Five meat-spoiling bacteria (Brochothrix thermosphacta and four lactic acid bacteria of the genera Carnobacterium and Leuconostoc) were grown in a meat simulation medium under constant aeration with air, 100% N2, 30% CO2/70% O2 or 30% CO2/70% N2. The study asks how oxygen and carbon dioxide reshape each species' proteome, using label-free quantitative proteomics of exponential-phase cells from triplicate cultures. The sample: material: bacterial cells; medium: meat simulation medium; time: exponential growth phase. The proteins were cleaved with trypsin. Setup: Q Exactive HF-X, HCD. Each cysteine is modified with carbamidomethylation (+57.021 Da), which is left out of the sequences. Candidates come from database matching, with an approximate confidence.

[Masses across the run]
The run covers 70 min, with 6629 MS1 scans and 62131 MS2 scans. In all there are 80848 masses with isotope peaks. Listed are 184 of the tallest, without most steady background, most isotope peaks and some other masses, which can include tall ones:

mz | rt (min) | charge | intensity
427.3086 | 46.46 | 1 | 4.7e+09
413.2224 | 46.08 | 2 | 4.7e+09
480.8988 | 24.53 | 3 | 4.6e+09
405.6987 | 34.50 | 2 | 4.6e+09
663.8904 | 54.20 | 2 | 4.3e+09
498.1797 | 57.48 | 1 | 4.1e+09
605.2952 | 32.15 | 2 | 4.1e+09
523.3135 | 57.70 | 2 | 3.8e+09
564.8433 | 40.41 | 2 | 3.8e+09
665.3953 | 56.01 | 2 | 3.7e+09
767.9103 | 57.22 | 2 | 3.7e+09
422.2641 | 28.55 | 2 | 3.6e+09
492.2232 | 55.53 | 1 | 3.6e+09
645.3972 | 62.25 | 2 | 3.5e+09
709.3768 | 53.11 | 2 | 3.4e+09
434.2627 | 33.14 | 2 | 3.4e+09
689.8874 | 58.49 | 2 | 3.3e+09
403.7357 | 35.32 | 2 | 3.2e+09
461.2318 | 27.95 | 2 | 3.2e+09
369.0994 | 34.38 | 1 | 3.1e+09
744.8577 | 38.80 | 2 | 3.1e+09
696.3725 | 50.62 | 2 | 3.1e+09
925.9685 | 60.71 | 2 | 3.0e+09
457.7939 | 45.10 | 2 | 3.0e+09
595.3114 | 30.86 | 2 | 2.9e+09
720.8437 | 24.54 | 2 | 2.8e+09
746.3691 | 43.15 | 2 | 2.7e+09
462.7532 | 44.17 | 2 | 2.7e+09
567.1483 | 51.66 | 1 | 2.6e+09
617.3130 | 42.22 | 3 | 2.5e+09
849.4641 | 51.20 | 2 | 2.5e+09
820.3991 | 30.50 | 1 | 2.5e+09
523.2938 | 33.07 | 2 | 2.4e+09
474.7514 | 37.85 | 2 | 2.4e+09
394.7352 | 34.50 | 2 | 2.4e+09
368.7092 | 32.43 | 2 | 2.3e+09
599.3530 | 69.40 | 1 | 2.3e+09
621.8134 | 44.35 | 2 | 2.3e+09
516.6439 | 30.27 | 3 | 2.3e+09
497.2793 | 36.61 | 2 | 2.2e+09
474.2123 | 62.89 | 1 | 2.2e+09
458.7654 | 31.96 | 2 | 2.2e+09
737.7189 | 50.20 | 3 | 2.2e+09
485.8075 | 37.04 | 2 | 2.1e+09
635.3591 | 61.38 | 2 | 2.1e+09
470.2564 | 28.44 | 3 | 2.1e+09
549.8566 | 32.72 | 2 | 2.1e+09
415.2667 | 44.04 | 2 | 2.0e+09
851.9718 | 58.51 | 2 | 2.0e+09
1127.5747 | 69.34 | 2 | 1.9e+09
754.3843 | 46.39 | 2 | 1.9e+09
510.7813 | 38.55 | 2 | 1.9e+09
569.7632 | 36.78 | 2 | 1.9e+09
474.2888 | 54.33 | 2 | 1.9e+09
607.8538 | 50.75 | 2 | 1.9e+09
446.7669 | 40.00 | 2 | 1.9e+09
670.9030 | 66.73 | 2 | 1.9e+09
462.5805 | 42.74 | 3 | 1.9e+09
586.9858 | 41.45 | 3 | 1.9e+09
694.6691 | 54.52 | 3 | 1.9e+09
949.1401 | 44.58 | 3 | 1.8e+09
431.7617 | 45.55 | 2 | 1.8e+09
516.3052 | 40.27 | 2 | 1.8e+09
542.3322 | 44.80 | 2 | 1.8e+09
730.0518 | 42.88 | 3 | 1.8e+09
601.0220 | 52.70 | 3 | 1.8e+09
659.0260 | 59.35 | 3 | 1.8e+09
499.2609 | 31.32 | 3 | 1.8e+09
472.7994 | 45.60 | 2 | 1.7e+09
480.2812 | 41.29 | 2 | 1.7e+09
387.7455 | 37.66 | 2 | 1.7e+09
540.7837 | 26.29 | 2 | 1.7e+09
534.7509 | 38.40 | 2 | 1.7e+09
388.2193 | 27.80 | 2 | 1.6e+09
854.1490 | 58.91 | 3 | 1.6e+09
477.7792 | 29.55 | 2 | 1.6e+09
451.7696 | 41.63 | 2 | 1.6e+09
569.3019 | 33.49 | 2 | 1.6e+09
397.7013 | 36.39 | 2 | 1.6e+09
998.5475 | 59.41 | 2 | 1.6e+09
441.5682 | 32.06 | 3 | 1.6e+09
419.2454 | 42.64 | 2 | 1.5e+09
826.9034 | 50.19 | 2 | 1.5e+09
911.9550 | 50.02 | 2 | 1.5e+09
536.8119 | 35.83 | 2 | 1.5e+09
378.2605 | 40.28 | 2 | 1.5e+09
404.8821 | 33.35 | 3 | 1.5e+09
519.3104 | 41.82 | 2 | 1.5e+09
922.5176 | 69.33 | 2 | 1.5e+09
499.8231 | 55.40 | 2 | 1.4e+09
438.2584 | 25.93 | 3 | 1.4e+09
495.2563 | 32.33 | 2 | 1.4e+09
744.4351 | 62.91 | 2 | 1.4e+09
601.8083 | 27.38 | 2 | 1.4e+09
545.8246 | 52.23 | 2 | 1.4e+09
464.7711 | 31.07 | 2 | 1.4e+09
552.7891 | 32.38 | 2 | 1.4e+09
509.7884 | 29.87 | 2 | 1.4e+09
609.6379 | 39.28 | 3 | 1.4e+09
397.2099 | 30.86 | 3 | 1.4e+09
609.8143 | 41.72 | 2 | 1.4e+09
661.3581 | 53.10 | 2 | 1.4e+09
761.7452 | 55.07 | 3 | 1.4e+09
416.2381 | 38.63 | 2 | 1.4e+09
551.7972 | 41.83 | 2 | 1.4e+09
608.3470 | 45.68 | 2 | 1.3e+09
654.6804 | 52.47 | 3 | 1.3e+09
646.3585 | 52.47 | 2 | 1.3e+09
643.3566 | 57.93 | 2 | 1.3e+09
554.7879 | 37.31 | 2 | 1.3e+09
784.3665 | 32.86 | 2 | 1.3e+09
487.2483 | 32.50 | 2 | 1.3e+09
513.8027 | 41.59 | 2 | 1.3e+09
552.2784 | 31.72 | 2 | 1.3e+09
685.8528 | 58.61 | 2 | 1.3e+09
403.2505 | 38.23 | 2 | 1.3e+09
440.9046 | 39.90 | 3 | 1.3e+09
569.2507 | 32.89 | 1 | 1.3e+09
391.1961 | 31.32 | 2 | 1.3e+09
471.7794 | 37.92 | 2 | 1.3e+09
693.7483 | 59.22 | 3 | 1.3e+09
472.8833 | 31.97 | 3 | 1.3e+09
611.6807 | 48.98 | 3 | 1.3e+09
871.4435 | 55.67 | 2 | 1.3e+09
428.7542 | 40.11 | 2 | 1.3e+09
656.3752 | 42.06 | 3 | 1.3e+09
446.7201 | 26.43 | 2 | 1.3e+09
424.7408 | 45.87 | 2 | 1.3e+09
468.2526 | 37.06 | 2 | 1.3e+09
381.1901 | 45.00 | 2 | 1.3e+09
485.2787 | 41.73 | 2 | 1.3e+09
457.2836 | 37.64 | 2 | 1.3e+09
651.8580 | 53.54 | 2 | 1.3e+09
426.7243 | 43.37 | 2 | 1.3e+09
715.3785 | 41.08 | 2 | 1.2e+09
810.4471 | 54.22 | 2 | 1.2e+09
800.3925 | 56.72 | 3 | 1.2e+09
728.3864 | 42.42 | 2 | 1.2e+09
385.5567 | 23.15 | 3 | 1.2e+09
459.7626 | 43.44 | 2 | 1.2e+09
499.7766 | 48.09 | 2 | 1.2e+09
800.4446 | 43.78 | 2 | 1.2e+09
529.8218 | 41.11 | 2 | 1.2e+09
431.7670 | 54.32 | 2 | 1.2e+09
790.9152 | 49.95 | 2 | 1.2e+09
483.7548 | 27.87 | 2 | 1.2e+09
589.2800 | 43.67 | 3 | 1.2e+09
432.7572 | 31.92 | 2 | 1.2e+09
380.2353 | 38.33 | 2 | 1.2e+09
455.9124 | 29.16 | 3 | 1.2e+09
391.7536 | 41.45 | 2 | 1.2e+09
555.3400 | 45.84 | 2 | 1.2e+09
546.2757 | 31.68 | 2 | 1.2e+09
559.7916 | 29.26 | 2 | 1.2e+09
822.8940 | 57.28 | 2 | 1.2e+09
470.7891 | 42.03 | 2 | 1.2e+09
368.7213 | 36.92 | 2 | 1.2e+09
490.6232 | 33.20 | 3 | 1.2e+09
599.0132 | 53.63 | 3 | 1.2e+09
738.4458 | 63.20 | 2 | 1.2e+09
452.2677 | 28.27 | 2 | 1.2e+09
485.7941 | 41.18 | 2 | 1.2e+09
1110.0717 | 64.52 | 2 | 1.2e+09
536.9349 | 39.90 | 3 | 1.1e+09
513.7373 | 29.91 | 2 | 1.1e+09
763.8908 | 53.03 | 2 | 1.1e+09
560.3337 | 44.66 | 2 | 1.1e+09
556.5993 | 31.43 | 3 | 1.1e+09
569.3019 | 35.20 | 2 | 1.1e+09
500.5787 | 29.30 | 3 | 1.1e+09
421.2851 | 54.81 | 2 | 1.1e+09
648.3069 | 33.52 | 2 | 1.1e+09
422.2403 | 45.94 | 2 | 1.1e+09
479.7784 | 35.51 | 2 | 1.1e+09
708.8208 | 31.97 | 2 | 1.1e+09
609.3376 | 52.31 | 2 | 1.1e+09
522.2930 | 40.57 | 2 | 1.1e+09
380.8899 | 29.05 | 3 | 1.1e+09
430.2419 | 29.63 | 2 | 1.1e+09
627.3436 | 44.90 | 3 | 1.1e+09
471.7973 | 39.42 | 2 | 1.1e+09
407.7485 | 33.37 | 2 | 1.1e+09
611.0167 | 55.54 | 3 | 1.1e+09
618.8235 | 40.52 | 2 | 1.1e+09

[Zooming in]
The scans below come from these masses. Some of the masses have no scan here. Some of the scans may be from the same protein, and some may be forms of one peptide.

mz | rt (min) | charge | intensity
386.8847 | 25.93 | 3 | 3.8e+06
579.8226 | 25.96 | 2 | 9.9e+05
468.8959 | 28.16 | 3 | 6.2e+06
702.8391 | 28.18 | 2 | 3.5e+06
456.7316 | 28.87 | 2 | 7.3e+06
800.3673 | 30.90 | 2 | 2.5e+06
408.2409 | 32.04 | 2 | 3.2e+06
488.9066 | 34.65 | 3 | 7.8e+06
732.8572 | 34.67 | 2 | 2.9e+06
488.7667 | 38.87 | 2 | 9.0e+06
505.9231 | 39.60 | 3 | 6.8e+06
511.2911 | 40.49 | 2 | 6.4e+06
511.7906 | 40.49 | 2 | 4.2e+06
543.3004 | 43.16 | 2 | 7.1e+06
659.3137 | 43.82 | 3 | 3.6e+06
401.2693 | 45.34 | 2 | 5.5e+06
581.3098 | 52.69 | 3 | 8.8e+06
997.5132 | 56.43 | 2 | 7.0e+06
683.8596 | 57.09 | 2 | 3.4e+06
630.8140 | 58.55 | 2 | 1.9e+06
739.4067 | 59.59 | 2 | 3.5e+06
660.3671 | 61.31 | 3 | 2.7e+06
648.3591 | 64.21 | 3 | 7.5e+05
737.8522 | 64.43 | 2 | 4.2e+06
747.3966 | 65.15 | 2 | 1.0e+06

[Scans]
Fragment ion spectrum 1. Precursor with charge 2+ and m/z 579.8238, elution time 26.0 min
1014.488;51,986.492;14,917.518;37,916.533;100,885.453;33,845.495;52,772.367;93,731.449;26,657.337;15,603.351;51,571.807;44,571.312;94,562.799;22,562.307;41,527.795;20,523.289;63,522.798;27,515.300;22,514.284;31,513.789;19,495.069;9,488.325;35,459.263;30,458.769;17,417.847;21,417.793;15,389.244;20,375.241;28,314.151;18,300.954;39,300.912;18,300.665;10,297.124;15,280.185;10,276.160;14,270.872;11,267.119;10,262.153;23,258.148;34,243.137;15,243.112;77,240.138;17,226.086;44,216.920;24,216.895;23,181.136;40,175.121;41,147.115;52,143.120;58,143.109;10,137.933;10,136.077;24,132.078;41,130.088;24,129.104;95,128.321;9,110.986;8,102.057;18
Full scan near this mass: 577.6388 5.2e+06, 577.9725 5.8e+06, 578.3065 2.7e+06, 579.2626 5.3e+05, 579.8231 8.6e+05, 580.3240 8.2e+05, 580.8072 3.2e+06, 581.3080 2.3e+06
Assigned peaks: 175.121: y1 +R, 262.153: y2 +S, 375.241: y3 +I, 488.325: y4 +I, 603.351: y5 +D, 731.449: y6 +K, 845.495: y7 +N, 916.533: y8 +A, 458.769: y8(2+), 522.798: y9(2+) +Q, 243.112: b2 +NQ, 314.151: b3 +A, 513.789: y9-18(2+), 514.284: y9-17(2+), 226.086: b2-17, 297.124: b3-17, 571.312: precursor-17(2+)
Proposed peptide: NQANKDIISR (prob. 0.99)
Another precursor seems to contribute: DRTVQGDIEK/2 at m/z 580.81, with 147.115: y1, 276.160: y2, 389.244: y3, 657.337: b6, 772.367: b7, 885.453: b8

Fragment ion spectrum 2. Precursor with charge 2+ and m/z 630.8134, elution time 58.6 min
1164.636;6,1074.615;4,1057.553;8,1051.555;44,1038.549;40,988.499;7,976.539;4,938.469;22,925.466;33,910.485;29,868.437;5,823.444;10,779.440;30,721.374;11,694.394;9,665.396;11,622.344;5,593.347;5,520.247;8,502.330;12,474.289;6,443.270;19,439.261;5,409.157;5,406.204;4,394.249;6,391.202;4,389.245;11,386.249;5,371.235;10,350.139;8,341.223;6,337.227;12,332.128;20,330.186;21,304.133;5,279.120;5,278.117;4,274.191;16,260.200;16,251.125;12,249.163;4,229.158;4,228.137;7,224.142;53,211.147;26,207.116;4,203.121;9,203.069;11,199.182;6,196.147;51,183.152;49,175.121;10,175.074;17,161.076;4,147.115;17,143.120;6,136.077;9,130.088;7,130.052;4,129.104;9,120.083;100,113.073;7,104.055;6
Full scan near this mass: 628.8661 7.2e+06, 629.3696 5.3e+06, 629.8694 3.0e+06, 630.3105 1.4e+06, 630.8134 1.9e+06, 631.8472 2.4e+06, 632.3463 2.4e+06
Assigned peaks: 147.115: y1 +K, 260.200: y2 +I, 389.245: y3 +E, 502.330: y4 +L, 665.396: y5 +Y, 779.440: y6 +N, 910.485: y7 +M, 1057.553: y8 +F, 203.069: b2 +DS, 350.139: b3 +F, 129.104: y1-18, 130.088: y1-17, 371.235: y3-18, 332.128: b3-18, 175.074: a2, 391.202: internal-NYL, 406.204: internal-YLE, 409.157: internal-MNY, 520.247: internal-NYLE, 104.055: imm M, 120.083: imm F, 136.077: imm Y
Proposed peptide: DSFMNYLEIK at M+1 (prob. 0.99)

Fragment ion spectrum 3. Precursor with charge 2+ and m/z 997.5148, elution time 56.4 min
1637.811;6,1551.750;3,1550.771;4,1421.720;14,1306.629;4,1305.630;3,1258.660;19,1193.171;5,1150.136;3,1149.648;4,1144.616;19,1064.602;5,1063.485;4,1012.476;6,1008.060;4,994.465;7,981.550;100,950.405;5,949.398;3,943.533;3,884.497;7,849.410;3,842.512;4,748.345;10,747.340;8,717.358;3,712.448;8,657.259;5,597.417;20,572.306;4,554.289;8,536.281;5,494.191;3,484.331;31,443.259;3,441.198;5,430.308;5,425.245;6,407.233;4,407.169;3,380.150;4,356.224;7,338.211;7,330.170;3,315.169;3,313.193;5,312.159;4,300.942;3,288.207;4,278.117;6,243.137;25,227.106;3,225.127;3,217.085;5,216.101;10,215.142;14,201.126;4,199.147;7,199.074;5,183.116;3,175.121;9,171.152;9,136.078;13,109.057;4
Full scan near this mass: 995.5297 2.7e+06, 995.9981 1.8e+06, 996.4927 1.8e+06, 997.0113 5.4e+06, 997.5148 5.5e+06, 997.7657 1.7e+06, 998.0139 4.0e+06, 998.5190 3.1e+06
Assigned peaks: 175.121: y1 +R, 288.207: y2 +I, 484.331: y4 +PV, 597.417: y5 +I, 712.448: y6 +D, 884.497: y8 +GD, 981.550: y9 +P, 1144.616: y10 +Y, 1258.660: y11 +N, 1421.720: y12 +Y, 1550.771: y13 +E, 1637.811: y14 +S, 243.137: b2 +EL, 356.224: b3 +L, 443.259: b4 +S, 572.306: b5 +E, 849.410: b7 +YN, 1012.476: b8 +Y, 225.127: b2-18, 338.211: b3-18, 425.245: b4-18, 554.289: b5-18, 717.358: b6-18, 994.465: b8-18, 215.142: a2, 183.116: internal-LS-18, 199.074: internal-SE-18, 201.126: internal-LS, 217.085: internal-SE, 278.117: internal-YN, 312.159: internal-LSE-18, 330.170: internal-LSE, 380.150: internal-SEY, 136.078: imm Y
Proposed peptide: ELLSEYNYPGDDIPVIR at M+1 (prob. 0.99)

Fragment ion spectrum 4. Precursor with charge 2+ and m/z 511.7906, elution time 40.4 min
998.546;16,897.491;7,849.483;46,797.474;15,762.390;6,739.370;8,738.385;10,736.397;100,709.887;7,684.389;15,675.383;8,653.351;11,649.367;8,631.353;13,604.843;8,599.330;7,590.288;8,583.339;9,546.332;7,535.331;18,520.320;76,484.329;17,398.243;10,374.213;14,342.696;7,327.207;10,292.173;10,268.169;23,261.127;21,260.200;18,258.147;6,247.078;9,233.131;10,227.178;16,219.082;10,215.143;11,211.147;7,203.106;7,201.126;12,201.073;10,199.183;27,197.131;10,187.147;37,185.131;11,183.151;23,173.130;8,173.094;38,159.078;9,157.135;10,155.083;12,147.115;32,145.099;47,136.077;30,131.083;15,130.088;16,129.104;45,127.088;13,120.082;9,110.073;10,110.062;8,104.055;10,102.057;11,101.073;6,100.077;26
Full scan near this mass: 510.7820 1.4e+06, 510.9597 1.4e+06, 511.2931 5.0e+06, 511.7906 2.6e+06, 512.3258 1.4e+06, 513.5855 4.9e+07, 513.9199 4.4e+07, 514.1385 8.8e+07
Assigned peaks: 147.115: y1 +K, 260.200: y2 +L, 520.320: y4 +PY, 649.367: y5 +E, 736.397: y6 +S, 849.483: y7 +I, 173.094: b2 +AT, 129.104: y1-18, 130.088: y1-17, 631.353: y5-18, 155.083: b2-18, 268.169: b3-18, 145.099: a2, 173.130: internal-IS-28, 187.147: internal-TI-28, 197.131: internal-TI-18, 201.126: internal-IS, 215.143: internal-TI, 233.131: internal-PY-28, 261.127: internal-PY, 374.213: internal-PYL, 102.057: imm E, 136.077: imm Y
Proposed peptide: ATISEPYLK at M+1 (prob. 0.99)

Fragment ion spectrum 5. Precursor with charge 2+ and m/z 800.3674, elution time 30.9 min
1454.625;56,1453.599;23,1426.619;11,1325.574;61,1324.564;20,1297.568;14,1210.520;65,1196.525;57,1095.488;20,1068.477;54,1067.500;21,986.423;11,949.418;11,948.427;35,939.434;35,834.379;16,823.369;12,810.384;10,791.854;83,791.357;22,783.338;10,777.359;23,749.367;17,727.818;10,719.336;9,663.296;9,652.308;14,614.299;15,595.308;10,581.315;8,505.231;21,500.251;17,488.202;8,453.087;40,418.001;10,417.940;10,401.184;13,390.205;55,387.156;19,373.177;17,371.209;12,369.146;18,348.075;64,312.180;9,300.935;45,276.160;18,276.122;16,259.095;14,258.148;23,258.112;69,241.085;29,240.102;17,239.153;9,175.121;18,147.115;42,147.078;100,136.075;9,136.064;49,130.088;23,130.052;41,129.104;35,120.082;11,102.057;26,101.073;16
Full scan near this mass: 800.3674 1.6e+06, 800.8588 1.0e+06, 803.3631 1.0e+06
Assigned peaks: 147.115: y1 +K, 276.160: y2 +E, 390.205: y3 +N, 505.231: y4 +D, 652.308: y5 +F, 823.369: y7 +GN, 986.423: y8 +Y, 371.209: b3 +VRD, 500.251: b4 +E, 614.299: b5 +N, 777.359: b6 +Y, 834.379: b7 +G, 948.427: b8 +N, 1095.488: b9 +F, 1210.520: b10 +D, 1324.564: b11 +N, 1453.599: b12 +E, 129.104: y1-18, 130.088: y1-17, 258.148: y2-18, 373.177: y3-17, 488.202: y4-17, 239.153: b2-17, 749.367: a6, 1067.500: a9, 791.357: precursor-18(2+), 791.854: precursor-17(2+), 401.184: internal-RDE, 102.057: imm E, 120.082: imm F, 136.075: imm Y
Proposed peptide: VRDENYGNFDNEK (prob. 0.99)

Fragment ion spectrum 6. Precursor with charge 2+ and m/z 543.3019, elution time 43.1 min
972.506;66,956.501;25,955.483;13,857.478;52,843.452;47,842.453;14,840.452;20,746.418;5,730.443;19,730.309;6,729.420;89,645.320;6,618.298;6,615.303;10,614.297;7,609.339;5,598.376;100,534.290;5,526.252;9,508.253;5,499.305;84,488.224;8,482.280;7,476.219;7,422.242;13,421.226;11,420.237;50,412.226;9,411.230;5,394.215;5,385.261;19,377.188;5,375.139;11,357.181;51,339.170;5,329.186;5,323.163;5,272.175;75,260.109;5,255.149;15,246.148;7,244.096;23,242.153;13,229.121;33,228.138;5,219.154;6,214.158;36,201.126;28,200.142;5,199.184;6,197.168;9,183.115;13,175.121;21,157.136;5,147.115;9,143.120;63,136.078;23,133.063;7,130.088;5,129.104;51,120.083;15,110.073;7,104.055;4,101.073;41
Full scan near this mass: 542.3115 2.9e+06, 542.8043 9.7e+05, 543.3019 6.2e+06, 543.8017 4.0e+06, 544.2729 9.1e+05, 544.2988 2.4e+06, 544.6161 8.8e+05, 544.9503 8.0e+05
Assigned peaks: 175.121: y1 +R, 272.175: y2 +P, 385.261: y3 +I, 499.305: y4 +N, 598.376: y5 +V, 729.420: y6 +M, 857.478: y7 +Q, 972.506: y8 +D, 229.121: b2 +ID, 357.181: b3 +Q, 488.224: b4 +M, 255.149: y2-17, 482.280: y4-17, 840.452: y7-17, 955.483: y8-17, 339.170: b3-18, 201.126: a2, 329.186: a3, 534.290: precursor-18(2+), 200.142: internal-NI-28, 228.138: internal-NI, 244.096: internal-DQ, 260.109: internal-QM, 375.139: internal-DQM, 101.073: imm Q, 104.055: imm M
Proposed peptide: IDQMVNIPR (prob. 0.99)

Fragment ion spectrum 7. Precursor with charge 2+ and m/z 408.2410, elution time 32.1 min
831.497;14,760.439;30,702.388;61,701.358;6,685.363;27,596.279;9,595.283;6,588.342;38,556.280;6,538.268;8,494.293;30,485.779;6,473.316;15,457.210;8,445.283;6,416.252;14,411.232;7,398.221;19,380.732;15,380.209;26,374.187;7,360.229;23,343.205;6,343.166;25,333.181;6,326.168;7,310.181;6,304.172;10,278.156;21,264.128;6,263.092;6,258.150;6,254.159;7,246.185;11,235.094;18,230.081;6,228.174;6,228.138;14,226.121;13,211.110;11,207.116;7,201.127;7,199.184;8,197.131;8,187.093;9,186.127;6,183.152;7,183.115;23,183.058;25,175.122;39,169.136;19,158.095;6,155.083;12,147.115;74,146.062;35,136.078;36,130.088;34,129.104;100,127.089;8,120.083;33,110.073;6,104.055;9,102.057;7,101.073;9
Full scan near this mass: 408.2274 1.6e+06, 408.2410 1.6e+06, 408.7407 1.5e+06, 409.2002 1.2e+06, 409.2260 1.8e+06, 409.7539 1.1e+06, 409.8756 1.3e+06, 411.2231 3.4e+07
Assigned peaks: 147.115: y1 +K, 246.185: y2 +V, 360.229: y3 +N, 473.316: y4 +I, 588.342: y5 +D, 702.388: y6 +N, 228.138: b2 +LN, 343.166: b3 +D, 129.104: y1-18, 130.088: y1-17, 228.174: y2-18, 343.205: y3-17, 685.363: y6-17, 211.110: b2-17, 457.210: internal-NDIN
Proposed peptide: LNDINVK (prob. 0.99)

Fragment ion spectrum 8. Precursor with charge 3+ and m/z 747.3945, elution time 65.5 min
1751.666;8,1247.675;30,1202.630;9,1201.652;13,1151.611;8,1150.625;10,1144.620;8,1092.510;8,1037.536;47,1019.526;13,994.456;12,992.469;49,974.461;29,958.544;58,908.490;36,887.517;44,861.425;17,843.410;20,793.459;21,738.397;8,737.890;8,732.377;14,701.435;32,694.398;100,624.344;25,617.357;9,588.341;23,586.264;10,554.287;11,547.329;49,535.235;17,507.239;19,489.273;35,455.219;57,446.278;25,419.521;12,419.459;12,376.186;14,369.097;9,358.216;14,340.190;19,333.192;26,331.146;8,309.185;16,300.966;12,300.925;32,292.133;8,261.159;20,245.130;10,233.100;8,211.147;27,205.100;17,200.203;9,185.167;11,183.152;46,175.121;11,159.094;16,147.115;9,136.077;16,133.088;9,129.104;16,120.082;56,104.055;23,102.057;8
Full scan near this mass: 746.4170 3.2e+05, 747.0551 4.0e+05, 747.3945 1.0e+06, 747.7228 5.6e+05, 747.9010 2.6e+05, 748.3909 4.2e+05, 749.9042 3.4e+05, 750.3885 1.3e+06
Assigned peaks: 175.121: y1 +R, 333.192: y3 +TG, 446.278: y4 +I, 547.329: y5 +T, 694.398: y6 +F, 793.459: y7 +V, 908.490: y8 +D, 1037.536: y9 +E, 1150.625: y10 +I, 1247.675: y11 +P, 624.344: y11(2+), 861.425: b7, 992.469: b8 +M, 1019.526: y9-18, 737.890: y13-17(2+), 292.133: b5-18(2+), 843.410: b7-18, 974.461: b8-18, 102.057: a1, 233.100: a2, 183.152: internal-PI-28, 211.147: internal-PI, 245.130: internal-PF, 340.190: internal-PIE, 358.216: internal-PFL, 455.219: internal-PIED, 554.287: internal-PIEDV, 104.055: imm M, 120.082: imm F, 738.397: y13-17(2+) iso1
Proposed peptide: EMDKPFLMPIEDVFTITGR at M+1 (prob. 0.90)

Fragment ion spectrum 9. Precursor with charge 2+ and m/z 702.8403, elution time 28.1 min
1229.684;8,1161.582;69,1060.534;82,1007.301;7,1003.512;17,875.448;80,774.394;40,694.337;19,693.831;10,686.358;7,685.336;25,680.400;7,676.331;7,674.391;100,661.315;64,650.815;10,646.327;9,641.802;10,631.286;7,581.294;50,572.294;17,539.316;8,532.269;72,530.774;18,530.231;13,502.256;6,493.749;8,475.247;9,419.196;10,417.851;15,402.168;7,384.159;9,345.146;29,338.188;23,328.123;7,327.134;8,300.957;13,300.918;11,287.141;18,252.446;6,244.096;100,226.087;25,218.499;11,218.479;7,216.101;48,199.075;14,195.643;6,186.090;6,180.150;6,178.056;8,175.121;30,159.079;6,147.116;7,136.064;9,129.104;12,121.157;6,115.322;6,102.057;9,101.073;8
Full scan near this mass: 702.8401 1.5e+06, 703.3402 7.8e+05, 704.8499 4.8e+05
Assigned peaks: 175.121: y1 +R, 338.188: y2 +Y, 475.247: y3 +H, 532.269: y4 +G, 661.315: y5 +E, 774.394: y6 +I, 875.448: y7 +T, 1003.512: y8 +Q, 502.256: y8(2+), 1060.534: y9 +G, 530.774: y9(2+), 1161.582: y10 +T, 581.294: y10(2+), 244.096: b2 +NE, 345.146: b3 +T, 402.168: b4 +G, 530.231: b5 +Q, 493.749: y8-17(2+), 572.294: y10-18(2+), 226.087: b2-18, 327.134: b3-18, 328.123: b3-17, 384.159: b4-18, 216.101: a2, 693.831: precursor-18(2+), 159.079: internal-TG, 186.090: internal-GQ, 287.141: internal-TGQ, 101.073: imm Q, 102.057: imm E
Proposed peptide: NETGQTIEGHYR (prob. 0.99)

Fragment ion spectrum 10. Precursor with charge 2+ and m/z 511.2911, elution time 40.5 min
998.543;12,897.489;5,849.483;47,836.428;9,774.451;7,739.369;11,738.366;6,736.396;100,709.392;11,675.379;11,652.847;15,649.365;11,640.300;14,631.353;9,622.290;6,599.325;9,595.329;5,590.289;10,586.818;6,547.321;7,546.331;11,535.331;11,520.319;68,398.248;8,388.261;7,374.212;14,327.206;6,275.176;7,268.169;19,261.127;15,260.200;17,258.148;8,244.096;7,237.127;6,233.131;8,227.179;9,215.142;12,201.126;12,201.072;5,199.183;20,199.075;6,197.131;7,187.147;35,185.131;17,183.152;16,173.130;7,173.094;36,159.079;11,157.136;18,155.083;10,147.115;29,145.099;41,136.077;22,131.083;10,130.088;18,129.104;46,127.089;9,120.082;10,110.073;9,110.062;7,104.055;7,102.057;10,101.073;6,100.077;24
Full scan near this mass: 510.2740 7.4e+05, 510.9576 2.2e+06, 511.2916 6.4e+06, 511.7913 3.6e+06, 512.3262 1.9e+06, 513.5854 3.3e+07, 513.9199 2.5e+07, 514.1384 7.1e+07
Assigned peaks: 147.115: y1 +K, 260.200: y2 +L, 520.319: y4 +PY, 649.365: y5 +E, 736.396: y6 +S, 849.483: y7 +I, 173.094: b2 +AT, 129.104: y1-18, 130.088: y1-17, 631.353: y5-18, 155.083: b2-18, 268.169: b3-18, 145.099: a2, 173.130: internal-IS-28, 187.147: internal-TI-28, 197.131: internal-TI-18, 201.126: internal-IS, 215.142: internal-TI, 233.131: internal-PY-28, 261.127: internal-PY, 374.212: internal-PYL, 102.057: imm E, 136.077: imm Y
Proposed peptide: ATISEPYLK (prob. 0.99)
Another precursor seems to contribute: EDGDKIVVESALQK/3 at m/z 510.95, with 275.176: y2, 388.261: y3, 546.331: y5, 675.379: y6, 774.451: y7

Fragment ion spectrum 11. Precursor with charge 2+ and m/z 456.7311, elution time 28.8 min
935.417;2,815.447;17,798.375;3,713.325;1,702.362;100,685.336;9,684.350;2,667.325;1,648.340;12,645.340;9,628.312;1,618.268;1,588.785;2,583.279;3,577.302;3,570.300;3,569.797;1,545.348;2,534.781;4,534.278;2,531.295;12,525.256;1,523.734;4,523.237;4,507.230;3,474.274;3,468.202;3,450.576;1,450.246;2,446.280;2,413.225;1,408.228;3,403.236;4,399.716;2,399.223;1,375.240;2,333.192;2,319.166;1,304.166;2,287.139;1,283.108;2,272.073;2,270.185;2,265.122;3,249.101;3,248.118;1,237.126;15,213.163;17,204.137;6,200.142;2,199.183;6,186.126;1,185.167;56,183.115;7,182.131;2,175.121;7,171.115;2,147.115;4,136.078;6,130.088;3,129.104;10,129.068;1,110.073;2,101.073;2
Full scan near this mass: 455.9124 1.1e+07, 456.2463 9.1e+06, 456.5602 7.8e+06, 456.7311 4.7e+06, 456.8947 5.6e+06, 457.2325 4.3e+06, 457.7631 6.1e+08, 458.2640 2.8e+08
Assigned peaks: 175.121: y1 +R, 375.240: y3 +SI, 577.302: y5 +SD, 648.340: y6 +A, 265.122: b2 +TY, 237.126: a2, 136.078: imm Y
Proposed peptide: TYASDSIR (prob. 0.90)

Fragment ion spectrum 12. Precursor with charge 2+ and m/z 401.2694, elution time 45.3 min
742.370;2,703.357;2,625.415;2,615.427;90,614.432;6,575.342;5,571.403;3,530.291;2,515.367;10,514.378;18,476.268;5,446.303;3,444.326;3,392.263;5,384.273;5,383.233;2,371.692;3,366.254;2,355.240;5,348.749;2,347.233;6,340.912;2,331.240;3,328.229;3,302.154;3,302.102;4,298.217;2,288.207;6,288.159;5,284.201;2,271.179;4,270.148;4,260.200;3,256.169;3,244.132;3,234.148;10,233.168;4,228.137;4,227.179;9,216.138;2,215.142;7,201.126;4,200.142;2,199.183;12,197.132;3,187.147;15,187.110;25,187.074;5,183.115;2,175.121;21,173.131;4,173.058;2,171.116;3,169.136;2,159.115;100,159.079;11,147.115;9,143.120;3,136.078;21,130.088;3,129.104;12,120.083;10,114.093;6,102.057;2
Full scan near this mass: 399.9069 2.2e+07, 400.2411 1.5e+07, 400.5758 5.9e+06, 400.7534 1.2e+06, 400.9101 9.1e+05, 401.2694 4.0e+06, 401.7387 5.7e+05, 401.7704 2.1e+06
Assigned peaks: 175.121: y1 +R, 288.207: y2 +I, 514.378: y4 +IL, 615.427: y5 +T, 187.110: b2 +SV, 288.159: b3 +T, 271.179: y2-17, 348.749: y6-18(2+), 270.148: b3-18, 383.233: b4-18, 159.115: a2, 392.263: precursor-18(2+), 173.131: internal-VT-28, 183.115: internal-VT-18, 187.147: internal-TI-28, 197.132: internal-TI-18, 199.183: internal-IL-28, 201.126: internal-VT, 215.142: internal-TI, 227.179: internal-IL, 328.229: internal-TIL
Proposed peptide: SVTILIR (prob. 0.75)

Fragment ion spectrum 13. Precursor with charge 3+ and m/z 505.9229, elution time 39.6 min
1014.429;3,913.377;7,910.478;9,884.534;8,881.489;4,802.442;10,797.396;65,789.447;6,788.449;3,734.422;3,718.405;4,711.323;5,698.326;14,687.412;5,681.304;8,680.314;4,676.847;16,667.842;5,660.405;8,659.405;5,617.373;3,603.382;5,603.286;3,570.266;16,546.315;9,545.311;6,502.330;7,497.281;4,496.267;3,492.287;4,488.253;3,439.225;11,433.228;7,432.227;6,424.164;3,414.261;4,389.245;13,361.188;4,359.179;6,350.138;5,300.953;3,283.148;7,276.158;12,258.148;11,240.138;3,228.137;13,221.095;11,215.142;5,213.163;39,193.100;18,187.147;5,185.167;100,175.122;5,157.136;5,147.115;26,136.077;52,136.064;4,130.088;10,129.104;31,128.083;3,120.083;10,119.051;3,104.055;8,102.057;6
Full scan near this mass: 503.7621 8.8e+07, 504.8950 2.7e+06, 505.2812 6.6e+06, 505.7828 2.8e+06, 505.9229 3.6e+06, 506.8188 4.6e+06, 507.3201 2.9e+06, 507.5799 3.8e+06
Assigned peaks: 147.115: y1 +K, 276.158: y2 +E, 389.245: y3 +L, 502.330: y4 +I, 603.382: y5 +T, 718.405: y6 +D, 676.847: y11(2+), 711.323: b5, 913.377: b7 +SD, 1014.429: b8 +T, 129.104: y1-18, 130.088: y1-17, 258.148: y2-18, 667.842: y11-18(2+), 283.148: a2, 102.057: imm E, 120.083: imm F, 136.077: imm Y
Proposed peptide: YFRDESDTILEK (prob. 0.99)
Another precursor seems to contribute: VIVQMYEK/2 at m/z 505.28, with 213.163: b2, 439.225: y3, 570.266: y4, 698.326: y5, 797.396: y6, 910.478: y7

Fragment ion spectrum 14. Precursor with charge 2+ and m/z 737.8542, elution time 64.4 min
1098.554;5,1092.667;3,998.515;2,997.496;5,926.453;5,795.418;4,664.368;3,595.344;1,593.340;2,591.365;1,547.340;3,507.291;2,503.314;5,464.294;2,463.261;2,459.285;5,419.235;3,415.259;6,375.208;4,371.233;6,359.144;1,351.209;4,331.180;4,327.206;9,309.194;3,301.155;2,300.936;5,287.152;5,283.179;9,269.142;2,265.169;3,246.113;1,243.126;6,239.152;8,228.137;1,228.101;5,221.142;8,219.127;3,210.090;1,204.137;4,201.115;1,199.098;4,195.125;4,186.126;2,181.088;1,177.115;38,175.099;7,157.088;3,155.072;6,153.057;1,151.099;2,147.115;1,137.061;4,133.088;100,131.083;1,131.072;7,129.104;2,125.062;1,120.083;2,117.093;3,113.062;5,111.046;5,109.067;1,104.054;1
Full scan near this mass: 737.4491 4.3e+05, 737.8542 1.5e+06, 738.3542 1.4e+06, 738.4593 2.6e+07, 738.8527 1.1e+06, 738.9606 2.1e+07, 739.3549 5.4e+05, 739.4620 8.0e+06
Assigned peaks: 147.115: y1 +K, 204.137: y2 +G, 351.209: y3 +F, 464.294: y4 +L, 593.340: y5 +E, 795.418: y7 +MA, 926.453: y8 +M, 997.496: y9 +A, 1098.554: y10 +T, 246.113: b3 +GTS, 129.104: y1-18, 186.126: y2-18, 228.101: b3-18, 359.144: b4-18, 131.083: a2, 104.054: imm M, 120.083: imm F
Proposed peptide: GTSMTAMMAELFGK (prob. 0.90)

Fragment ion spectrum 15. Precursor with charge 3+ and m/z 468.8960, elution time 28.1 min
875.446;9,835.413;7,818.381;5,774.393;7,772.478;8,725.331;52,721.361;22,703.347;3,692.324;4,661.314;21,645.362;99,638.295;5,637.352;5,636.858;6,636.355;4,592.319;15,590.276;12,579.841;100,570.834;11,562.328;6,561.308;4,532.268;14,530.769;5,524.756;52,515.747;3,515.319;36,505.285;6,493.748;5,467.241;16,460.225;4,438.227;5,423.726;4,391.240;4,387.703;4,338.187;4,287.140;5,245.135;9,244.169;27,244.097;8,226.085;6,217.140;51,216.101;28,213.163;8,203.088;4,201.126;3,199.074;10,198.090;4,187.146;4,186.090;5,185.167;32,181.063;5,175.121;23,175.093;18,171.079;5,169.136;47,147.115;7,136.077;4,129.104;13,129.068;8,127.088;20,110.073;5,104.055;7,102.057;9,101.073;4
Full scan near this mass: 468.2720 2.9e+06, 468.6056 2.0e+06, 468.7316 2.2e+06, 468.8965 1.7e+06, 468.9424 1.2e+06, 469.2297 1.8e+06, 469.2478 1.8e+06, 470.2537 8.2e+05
The same neutral mass as scan 9, at another charge and at about the same time. Shared peaks include scan 9's b2, y1, y2, y4, y5, y6, y7 and y9(2+).
Assigned peaks: 175.121: y1 +R, 338.187: y2 +Y, 532.268: y4 +GH, 661.314: y5 +E, 774.393: y6 +I, 387.703: y6(2+), 875.446: y7 +T, 438.227: y7(2+), 530.769: y9(2+) +GQ, 244.097: b2 +NE, 493.748: y8-17(2+), 226.085: b2-18, 216.101: a2, 101.073: imm Q, 102.057: imm E, 110.073: imm H, 136.077: imm Y
Proposed peptide: NETGQTIEGHYR (prob. 0.99)
Another precursor seems to contribute: TNESNFPK/2 at m/z 468.73, with 147.115: y1, 244.169: y2, 391.240: y3, 505.285: y4, 592.319: y5, 721.361: y6

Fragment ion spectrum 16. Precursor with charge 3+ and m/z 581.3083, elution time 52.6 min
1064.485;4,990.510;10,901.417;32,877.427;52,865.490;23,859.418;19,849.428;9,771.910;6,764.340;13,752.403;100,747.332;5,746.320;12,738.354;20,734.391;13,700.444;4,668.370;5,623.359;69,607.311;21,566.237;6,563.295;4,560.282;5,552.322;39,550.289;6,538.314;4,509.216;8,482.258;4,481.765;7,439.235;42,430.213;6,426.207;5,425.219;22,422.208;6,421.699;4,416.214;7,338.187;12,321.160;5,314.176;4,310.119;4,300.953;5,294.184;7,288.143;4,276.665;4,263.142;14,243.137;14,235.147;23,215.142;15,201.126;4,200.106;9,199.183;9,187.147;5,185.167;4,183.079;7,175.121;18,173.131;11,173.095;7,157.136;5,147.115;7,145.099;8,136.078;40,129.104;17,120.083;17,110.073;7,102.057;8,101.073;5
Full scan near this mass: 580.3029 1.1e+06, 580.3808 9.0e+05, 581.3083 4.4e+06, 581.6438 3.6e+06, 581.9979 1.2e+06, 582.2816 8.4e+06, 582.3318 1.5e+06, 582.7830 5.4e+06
Assigned peaks: 175.121: y1 +R, 338.187: y2 +Y, 439.235: y3 +T, 552.322: y4 +L, 276.665: y4(2+), 623.359: y5 +A, 752.403: y6 +E, 865.490: y7 +I, 771.910: y14(2+), 200.106: b2 +AQ, 509.216: b5 +DGH, 566.237: b6 +G, 764.340: b8 +PT, 877.427: b9 +L, 990.510: b10 +I, 560.282: b11(2+) +E, 321.160: y2-17, 422.208: y3-17, 734.391: y6-18, 183.079: b2-17, 859.418: b9-18, 430.213: b9-18(2+), 849.428: a9, 187.147: internal-TL-28, 215.142: internal-TL, 243.137: internal-IE, 310.119: internal-DGH, 314.176: internal-IEA, 101.073: imm Q, 102.057: imm E, 110.073: imm H, 136.078: imm Y
Proposed peptide: AQDGHGPTLIEALTYR (prob. 0.99)
Another precursor seems to contribute: VYYMGPMFR/2 at m/z 582.28, with 263.142: b2, 426.207: b3, 550.289: y4, 607.311: y5, 738.354: y6, 901.417: y7, 1064.485: y8

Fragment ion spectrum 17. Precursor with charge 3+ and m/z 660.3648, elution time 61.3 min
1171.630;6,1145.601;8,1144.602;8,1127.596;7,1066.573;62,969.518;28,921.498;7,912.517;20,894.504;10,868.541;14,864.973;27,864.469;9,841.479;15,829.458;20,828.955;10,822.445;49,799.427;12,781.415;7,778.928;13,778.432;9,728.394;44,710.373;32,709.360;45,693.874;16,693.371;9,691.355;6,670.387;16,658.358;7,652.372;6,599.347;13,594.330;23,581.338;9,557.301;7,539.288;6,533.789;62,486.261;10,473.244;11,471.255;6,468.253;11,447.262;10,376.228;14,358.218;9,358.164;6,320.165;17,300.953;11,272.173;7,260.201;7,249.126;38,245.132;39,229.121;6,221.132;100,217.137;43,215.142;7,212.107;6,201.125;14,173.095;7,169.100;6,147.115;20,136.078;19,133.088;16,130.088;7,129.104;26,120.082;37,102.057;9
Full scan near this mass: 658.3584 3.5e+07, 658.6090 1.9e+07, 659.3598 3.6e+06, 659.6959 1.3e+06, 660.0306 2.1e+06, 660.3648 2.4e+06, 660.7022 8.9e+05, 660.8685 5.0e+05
Assigned peaks: 147.115: y1 +K, 376.228: y3 +TQ, 447.262: y4 +A, 594.330: y5 +F, 709.360: y6 +D, 822.445: y7 +I, 969.518: y8 +F, 1066.573: y9 +P, 533.789: y9(2+), 486.261: b4, 599.347: b5 +L, 728.394: b6 +E, 841.479: b7 +I, 912.517: b8 +A, 129.104: y1-18, 130.088: y1-17, 358.218: y3-18, 691.355: y6-18, 468.253: b4-18, 581.338: b5-18, 710.373: b6-18, 894.504: b8-18, 102.057: a1, 215.142: a2, 169.100: internal-AP, 173.095: internal-AT, 201.125: internal-DL-28, 217.137: internal-PF-28, 229.121: internal-DL, 245.132: internal-PF, 320.165: internal-FAT, 358.164: internal-DLE, 471.255: internal-DLEI, 473.244: internal-PFID, 120.082: imm F
Proposed peptide: ELKDLEIAPFIDFATQK at M+1 (prob. 0.99)

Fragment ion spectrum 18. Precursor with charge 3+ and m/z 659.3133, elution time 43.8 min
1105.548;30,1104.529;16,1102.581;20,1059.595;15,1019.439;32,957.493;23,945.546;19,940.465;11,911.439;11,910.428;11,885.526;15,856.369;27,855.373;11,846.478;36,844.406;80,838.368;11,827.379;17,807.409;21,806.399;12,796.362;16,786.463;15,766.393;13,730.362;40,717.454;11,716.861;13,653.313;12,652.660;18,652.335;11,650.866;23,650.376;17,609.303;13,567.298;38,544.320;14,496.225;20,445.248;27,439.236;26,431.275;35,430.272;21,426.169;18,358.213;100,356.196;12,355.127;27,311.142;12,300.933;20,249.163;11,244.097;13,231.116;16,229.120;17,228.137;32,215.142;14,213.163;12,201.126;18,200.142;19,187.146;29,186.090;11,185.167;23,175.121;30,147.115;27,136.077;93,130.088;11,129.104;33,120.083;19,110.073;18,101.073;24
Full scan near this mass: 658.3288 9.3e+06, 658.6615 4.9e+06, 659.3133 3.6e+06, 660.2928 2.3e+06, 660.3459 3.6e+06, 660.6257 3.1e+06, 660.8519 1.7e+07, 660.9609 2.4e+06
Assigned peaks: 175.121: y1 +R, 439.236: y3 +TY, 567.298: y4 +Q, 730.362: y5 +Y, 844.406: y6 +N, 957.493: y7 +L, 609.303: b6, 856.369: b8 +SC, 1019.439: b9 +Y, 827.379: y6-17, 940.465: y7-17, 838.368: b8-18, 653.313: precursor-18(3+), 101.073: imm Q, 110.073: imm H, 136.077: imm Y
Proposed peptide: VSEHGVSCYLNYQTYR (prob. 0.99)

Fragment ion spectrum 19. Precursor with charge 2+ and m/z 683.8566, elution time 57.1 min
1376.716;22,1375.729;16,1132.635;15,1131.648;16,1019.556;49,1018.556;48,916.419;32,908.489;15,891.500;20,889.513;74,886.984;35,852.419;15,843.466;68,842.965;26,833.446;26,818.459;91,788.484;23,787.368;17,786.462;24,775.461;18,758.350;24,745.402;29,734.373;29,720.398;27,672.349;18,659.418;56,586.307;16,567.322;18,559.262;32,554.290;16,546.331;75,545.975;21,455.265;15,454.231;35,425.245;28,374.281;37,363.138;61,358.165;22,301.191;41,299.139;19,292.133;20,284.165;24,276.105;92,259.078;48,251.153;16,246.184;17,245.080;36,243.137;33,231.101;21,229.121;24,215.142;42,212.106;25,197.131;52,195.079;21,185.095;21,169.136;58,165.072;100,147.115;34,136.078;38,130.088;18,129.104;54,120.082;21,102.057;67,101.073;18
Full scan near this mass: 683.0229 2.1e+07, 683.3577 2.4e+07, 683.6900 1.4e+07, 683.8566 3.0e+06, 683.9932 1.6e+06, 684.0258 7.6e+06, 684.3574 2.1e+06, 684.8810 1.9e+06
Assigned peaks: 734.373: y5, 833.446: y6 +V, 243.137: b2 +EI, 586.307: y4-17, 102.057: a1, 215.142: a2, 136.078: imm Y
Proposed peptide: EIYQVMWEIR (prob. 0.90)

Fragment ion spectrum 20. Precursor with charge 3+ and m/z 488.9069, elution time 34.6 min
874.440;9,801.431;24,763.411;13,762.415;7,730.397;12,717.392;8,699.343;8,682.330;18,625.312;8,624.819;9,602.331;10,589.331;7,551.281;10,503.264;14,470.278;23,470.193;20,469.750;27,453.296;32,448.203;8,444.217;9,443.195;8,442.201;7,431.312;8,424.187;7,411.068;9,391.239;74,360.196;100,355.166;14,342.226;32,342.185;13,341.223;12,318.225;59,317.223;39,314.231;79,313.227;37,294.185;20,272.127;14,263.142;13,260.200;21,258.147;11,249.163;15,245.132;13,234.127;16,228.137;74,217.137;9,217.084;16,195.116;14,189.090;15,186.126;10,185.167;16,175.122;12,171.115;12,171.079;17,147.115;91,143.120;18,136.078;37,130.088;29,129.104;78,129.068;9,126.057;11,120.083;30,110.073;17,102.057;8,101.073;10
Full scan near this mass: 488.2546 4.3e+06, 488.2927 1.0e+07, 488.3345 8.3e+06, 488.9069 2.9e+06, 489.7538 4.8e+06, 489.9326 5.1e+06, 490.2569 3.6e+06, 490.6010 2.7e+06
Assigned peaks: 175.122: y1 +R, 503.264: y4 +AQE, 602.331: y5 +V, 730.397: y6 +Q, 801.431: y7 +A, 469.750: y8(2+) +H, 551.281: y9(2+) +Y, 624.819: y10(2+) +F, 682.330: y11(2+) +D, 217.084: b2 +TD, 189.090: a2, 101.073: imm Q, 102.057: imm E, 110.073: imm H, 120.083: imm F, 136.078: imm Y
Proposed peptide: TDFYHAQVAQER (prob. 0.99)

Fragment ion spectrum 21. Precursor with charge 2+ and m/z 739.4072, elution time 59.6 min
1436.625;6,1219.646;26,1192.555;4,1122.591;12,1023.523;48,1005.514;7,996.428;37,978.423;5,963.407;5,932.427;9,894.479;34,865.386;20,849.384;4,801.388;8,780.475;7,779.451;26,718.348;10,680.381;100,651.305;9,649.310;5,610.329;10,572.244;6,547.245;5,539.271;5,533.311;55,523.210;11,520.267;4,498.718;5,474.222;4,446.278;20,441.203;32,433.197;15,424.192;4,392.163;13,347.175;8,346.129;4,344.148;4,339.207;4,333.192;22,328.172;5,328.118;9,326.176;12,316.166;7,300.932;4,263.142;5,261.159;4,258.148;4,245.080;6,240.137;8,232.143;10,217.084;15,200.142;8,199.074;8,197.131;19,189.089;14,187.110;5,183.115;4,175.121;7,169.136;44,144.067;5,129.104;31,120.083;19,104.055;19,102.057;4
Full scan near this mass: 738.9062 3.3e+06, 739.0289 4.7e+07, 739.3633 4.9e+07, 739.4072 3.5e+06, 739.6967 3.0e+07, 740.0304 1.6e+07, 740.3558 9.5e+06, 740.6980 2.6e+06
Assigned peaks: 261.159: y2 +NK, 539.271: y4 +FM, 200.142: a2, 104.055: imm M, 120.083: imm F
Proposed peptide: QVGVNDLIVFMNK at M+1 (prob. 0.15); alternatively KFDRLGGGEEITR (prob. 0.10)

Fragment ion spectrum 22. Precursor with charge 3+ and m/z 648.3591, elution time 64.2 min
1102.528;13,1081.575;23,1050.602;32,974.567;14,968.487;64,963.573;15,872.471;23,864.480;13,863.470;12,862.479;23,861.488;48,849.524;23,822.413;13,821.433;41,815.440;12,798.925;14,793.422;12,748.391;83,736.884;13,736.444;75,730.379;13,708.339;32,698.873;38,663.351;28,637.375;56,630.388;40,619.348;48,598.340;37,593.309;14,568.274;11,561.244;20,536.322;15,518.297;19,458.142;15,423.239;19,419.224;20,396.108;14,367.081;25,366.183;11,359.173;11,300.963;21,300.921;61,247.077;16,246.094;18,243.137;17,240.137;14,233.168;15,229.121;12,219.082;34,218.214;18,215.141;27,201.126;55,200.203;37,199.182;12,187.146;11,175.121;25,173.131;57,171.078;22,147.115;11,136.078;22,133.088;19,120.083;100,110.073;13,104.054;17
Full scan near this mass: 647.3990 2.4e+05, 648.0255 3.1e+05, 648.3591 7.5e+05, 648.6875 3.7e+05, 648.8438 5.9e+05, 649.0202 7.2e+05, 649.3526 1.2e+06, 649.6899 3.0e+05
Assigned peaks: 175.121: y1 +R, 518.297: y4 +TIE, 619.348: y5 +T, 748.391: y6 +E, 861.488: y7 +I, 974.567: y8 +L, 229.121: b2 +DL, 366.183: b3 +H, 240.137: b4(2+) +L, 593.309: b5 +N, 708.339: b6 +D, 821.433: b7 +I, 968.487: b8 +F, 1081.575: b9 +L, 730.379: y6-18, 201.126: a2, 110.073: imm H, 120.083: imm F
Proposed peptide: DLHLNDIFLIETTIER at M+1 (prob. 0.99)

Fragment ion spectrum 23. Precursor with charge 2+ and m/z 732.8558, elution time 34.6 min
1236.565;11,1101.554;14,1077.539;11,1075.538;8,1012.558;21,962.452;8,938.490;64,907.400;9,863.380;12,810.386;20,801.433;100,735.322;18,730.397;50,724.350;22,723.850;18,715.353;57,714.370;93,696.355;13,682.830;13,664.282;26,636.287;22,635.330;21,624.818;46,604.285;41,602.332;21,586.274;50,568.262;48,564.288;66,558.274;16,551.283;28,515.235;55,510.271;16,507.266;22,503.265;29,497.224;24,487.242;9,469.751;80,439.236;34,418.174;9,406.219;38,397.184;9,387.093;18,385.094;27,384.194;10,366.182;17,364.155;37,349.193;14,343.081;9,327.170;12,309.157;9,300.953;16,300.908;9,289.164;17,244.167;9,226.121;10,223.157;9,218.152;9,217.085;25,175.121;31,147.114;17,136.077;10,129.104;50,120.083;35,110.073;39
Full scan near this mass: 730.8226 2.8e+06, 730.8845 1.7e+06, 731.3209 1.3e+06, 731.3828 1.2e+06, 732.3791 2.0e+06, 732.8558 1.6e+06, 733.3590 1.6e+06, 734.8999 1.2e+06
The same neutral mass as scan 20, in a different charge state and at about the same time. Shared peaks include scan 20's y1, y4, y5, y6, y7, y8(2+), y9(2+) and y10(2+).
Assigned peaks: 175.121: y1 +R, 503.265: y4 +AQE, 602.332: y5 +V, 730.397: y6 +Q, 801.433: y7 +A, 938.490: y8 +H, 469.751: y8(2+), 1101.554: y9 +Y, 551.283: y9(2+), 624.818: y10(2+) +F, 217.085: b2 +TD, 364.155: b3 +F, 664.282: b5 +YH, 735.322: b6 +A, 863.380: b7 +Q, 962.452: b8 +V, 636.287: a5, 723.850: precursor-18(2+), 724.350: precursor-17(2+), 110.073: imm H, 120.083: imm F, 136.077: imm Y
Proposed peptide: TDFYHAQVAQER (prob. 0.99)

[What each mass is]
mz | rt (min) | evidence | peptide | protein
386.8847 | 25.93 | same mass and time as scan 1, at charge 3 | NQANKDIISR | Transglutaminase family protein (A0AAW9JTR6)
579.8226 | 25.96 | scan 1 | NQANKDIISR | Transglutaminase family protein (A0AAW9JTR6)
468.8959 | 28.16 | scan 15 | NETGQTIEGHYR | Transglutaminase family protein (A0AAW9JTR6)
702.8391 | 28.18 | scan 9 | NETGQTIEGHYR | Transglutaminase family protein (A0AAW9JTR6)
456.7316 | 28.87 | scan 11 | TYASDSIR | Transglutaminase family protein (A0AAW9JTR6)
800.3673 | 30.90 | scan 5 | VRDENYGNFDNEK | Transglutaminase family protein (A0AAW9JTR6)
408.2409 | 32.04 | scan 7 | LNDINVK | Transglutaminase family protein (A0AAW9JTR6)
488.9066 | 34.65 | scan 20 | TDFYHAQVAQER | Transglutaminase family protein (A0AAW9JTR6)
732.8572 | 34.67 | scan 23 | TDFYHAQVAQER | Transglutaminase family protein (A0AAW9JTR6)
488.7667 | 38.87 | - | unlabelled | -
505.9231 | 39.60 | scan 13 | YFRDESDTILEK | Transglutaminase family protein (A0AAW9JTR6)
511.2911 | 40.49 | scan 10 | ATISEPYLK | Transglutaminase family protein (A0AAW9JTR6)
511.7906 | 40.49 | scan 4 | ATISEPYLK at M+1 | Transglutaminase family protein (A0AAW9JTR6)
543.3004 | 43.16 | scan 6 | IDQMVNIPR | Thiamine pyrophosphate-dependent dehydrogenase E1 component subunit alpha (A0AAW9K5G8)
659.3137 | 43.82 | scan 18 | VSEHGVSCYLNYQTYR | Transglutaminase family protein (A0AAW9JTR6)
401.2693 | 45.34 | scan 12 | SVTILIR (uncertain) | Transglutaminase family protein (A0AAW9JTR6), if the peptide is right
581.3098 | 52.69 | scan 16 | AQDGHGPTLIEALTYR | Thiamine pyrophosphate-dependent dehydrogenase E1 component subunit alpha (A0AAW9K5G8)
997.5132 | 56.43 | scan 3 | ELLSEYNYPGDDIPVIR at M+1 | tuf
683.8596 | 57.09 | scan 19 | EIYQVMWEIR | Thiamine pyrophosphate-dependent dehydrogenase E1 component subunit alpha (A0AAW9K5G8)
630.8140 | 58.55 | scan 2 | DSFMNYLEIK at M+1 | Transglutaminase family protein (A0AAW9JTR6)
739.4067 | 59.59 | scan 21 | QVGVNDLIVFMNK at M+1 (only a guess) | tuf, if the peptide is right
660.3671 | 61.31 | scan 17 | ELKDLEIAPFIDFATQK at M+1 | Transglutaminase family protein (A0AAW9JTR6)
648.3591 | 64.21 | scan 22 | DLHLNDIFLIETTIER at M+1 | Transglutaminase family protein (A0AAW9JTR6)
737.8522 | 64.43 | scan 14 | GTSMTAMMAELFGK | Thiamine pyrophosphate-dependent dehydrogenase E1 component subunit alpha (A0AAW9K5G8)
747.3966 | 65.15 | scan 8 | EMDKPFLMPIEDVFTITGR at M+1 | tuf

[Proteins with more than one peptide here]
- Scans 1, 2, 4, 5, 7, 9, 10, 11, 13, 15, 17, 18, 20, 22 and 23: 12 peptides of Transglutaminase family protein (RAK27_00225, A0AAW9JTR6). These scans cover residues 31-42, 108-114, 119-131, 139-162, 188-211, 233-249, 404-413, 466-475, 522-530 and 605-620 of its 666 residues. Scan 12 may belong here too.
- Scans 3 and 8: 2 peptides of Elongation factor Tu (tuf, A0AAW9K4R7). These scans cover residues 156-172 and 206-224 of its 395 residues. Scan 21 may belong here too.
- Scans 6, 14, 16 and 19: 4 peptides of Thiamine pyrophosphate-dependent dehydrogenase E1 component subunit alpha (RAK27_09520, A0AAW9K5G8). These scans cover residues 18-27, 83-96, 190-198 and 232-247 of its 329 residues.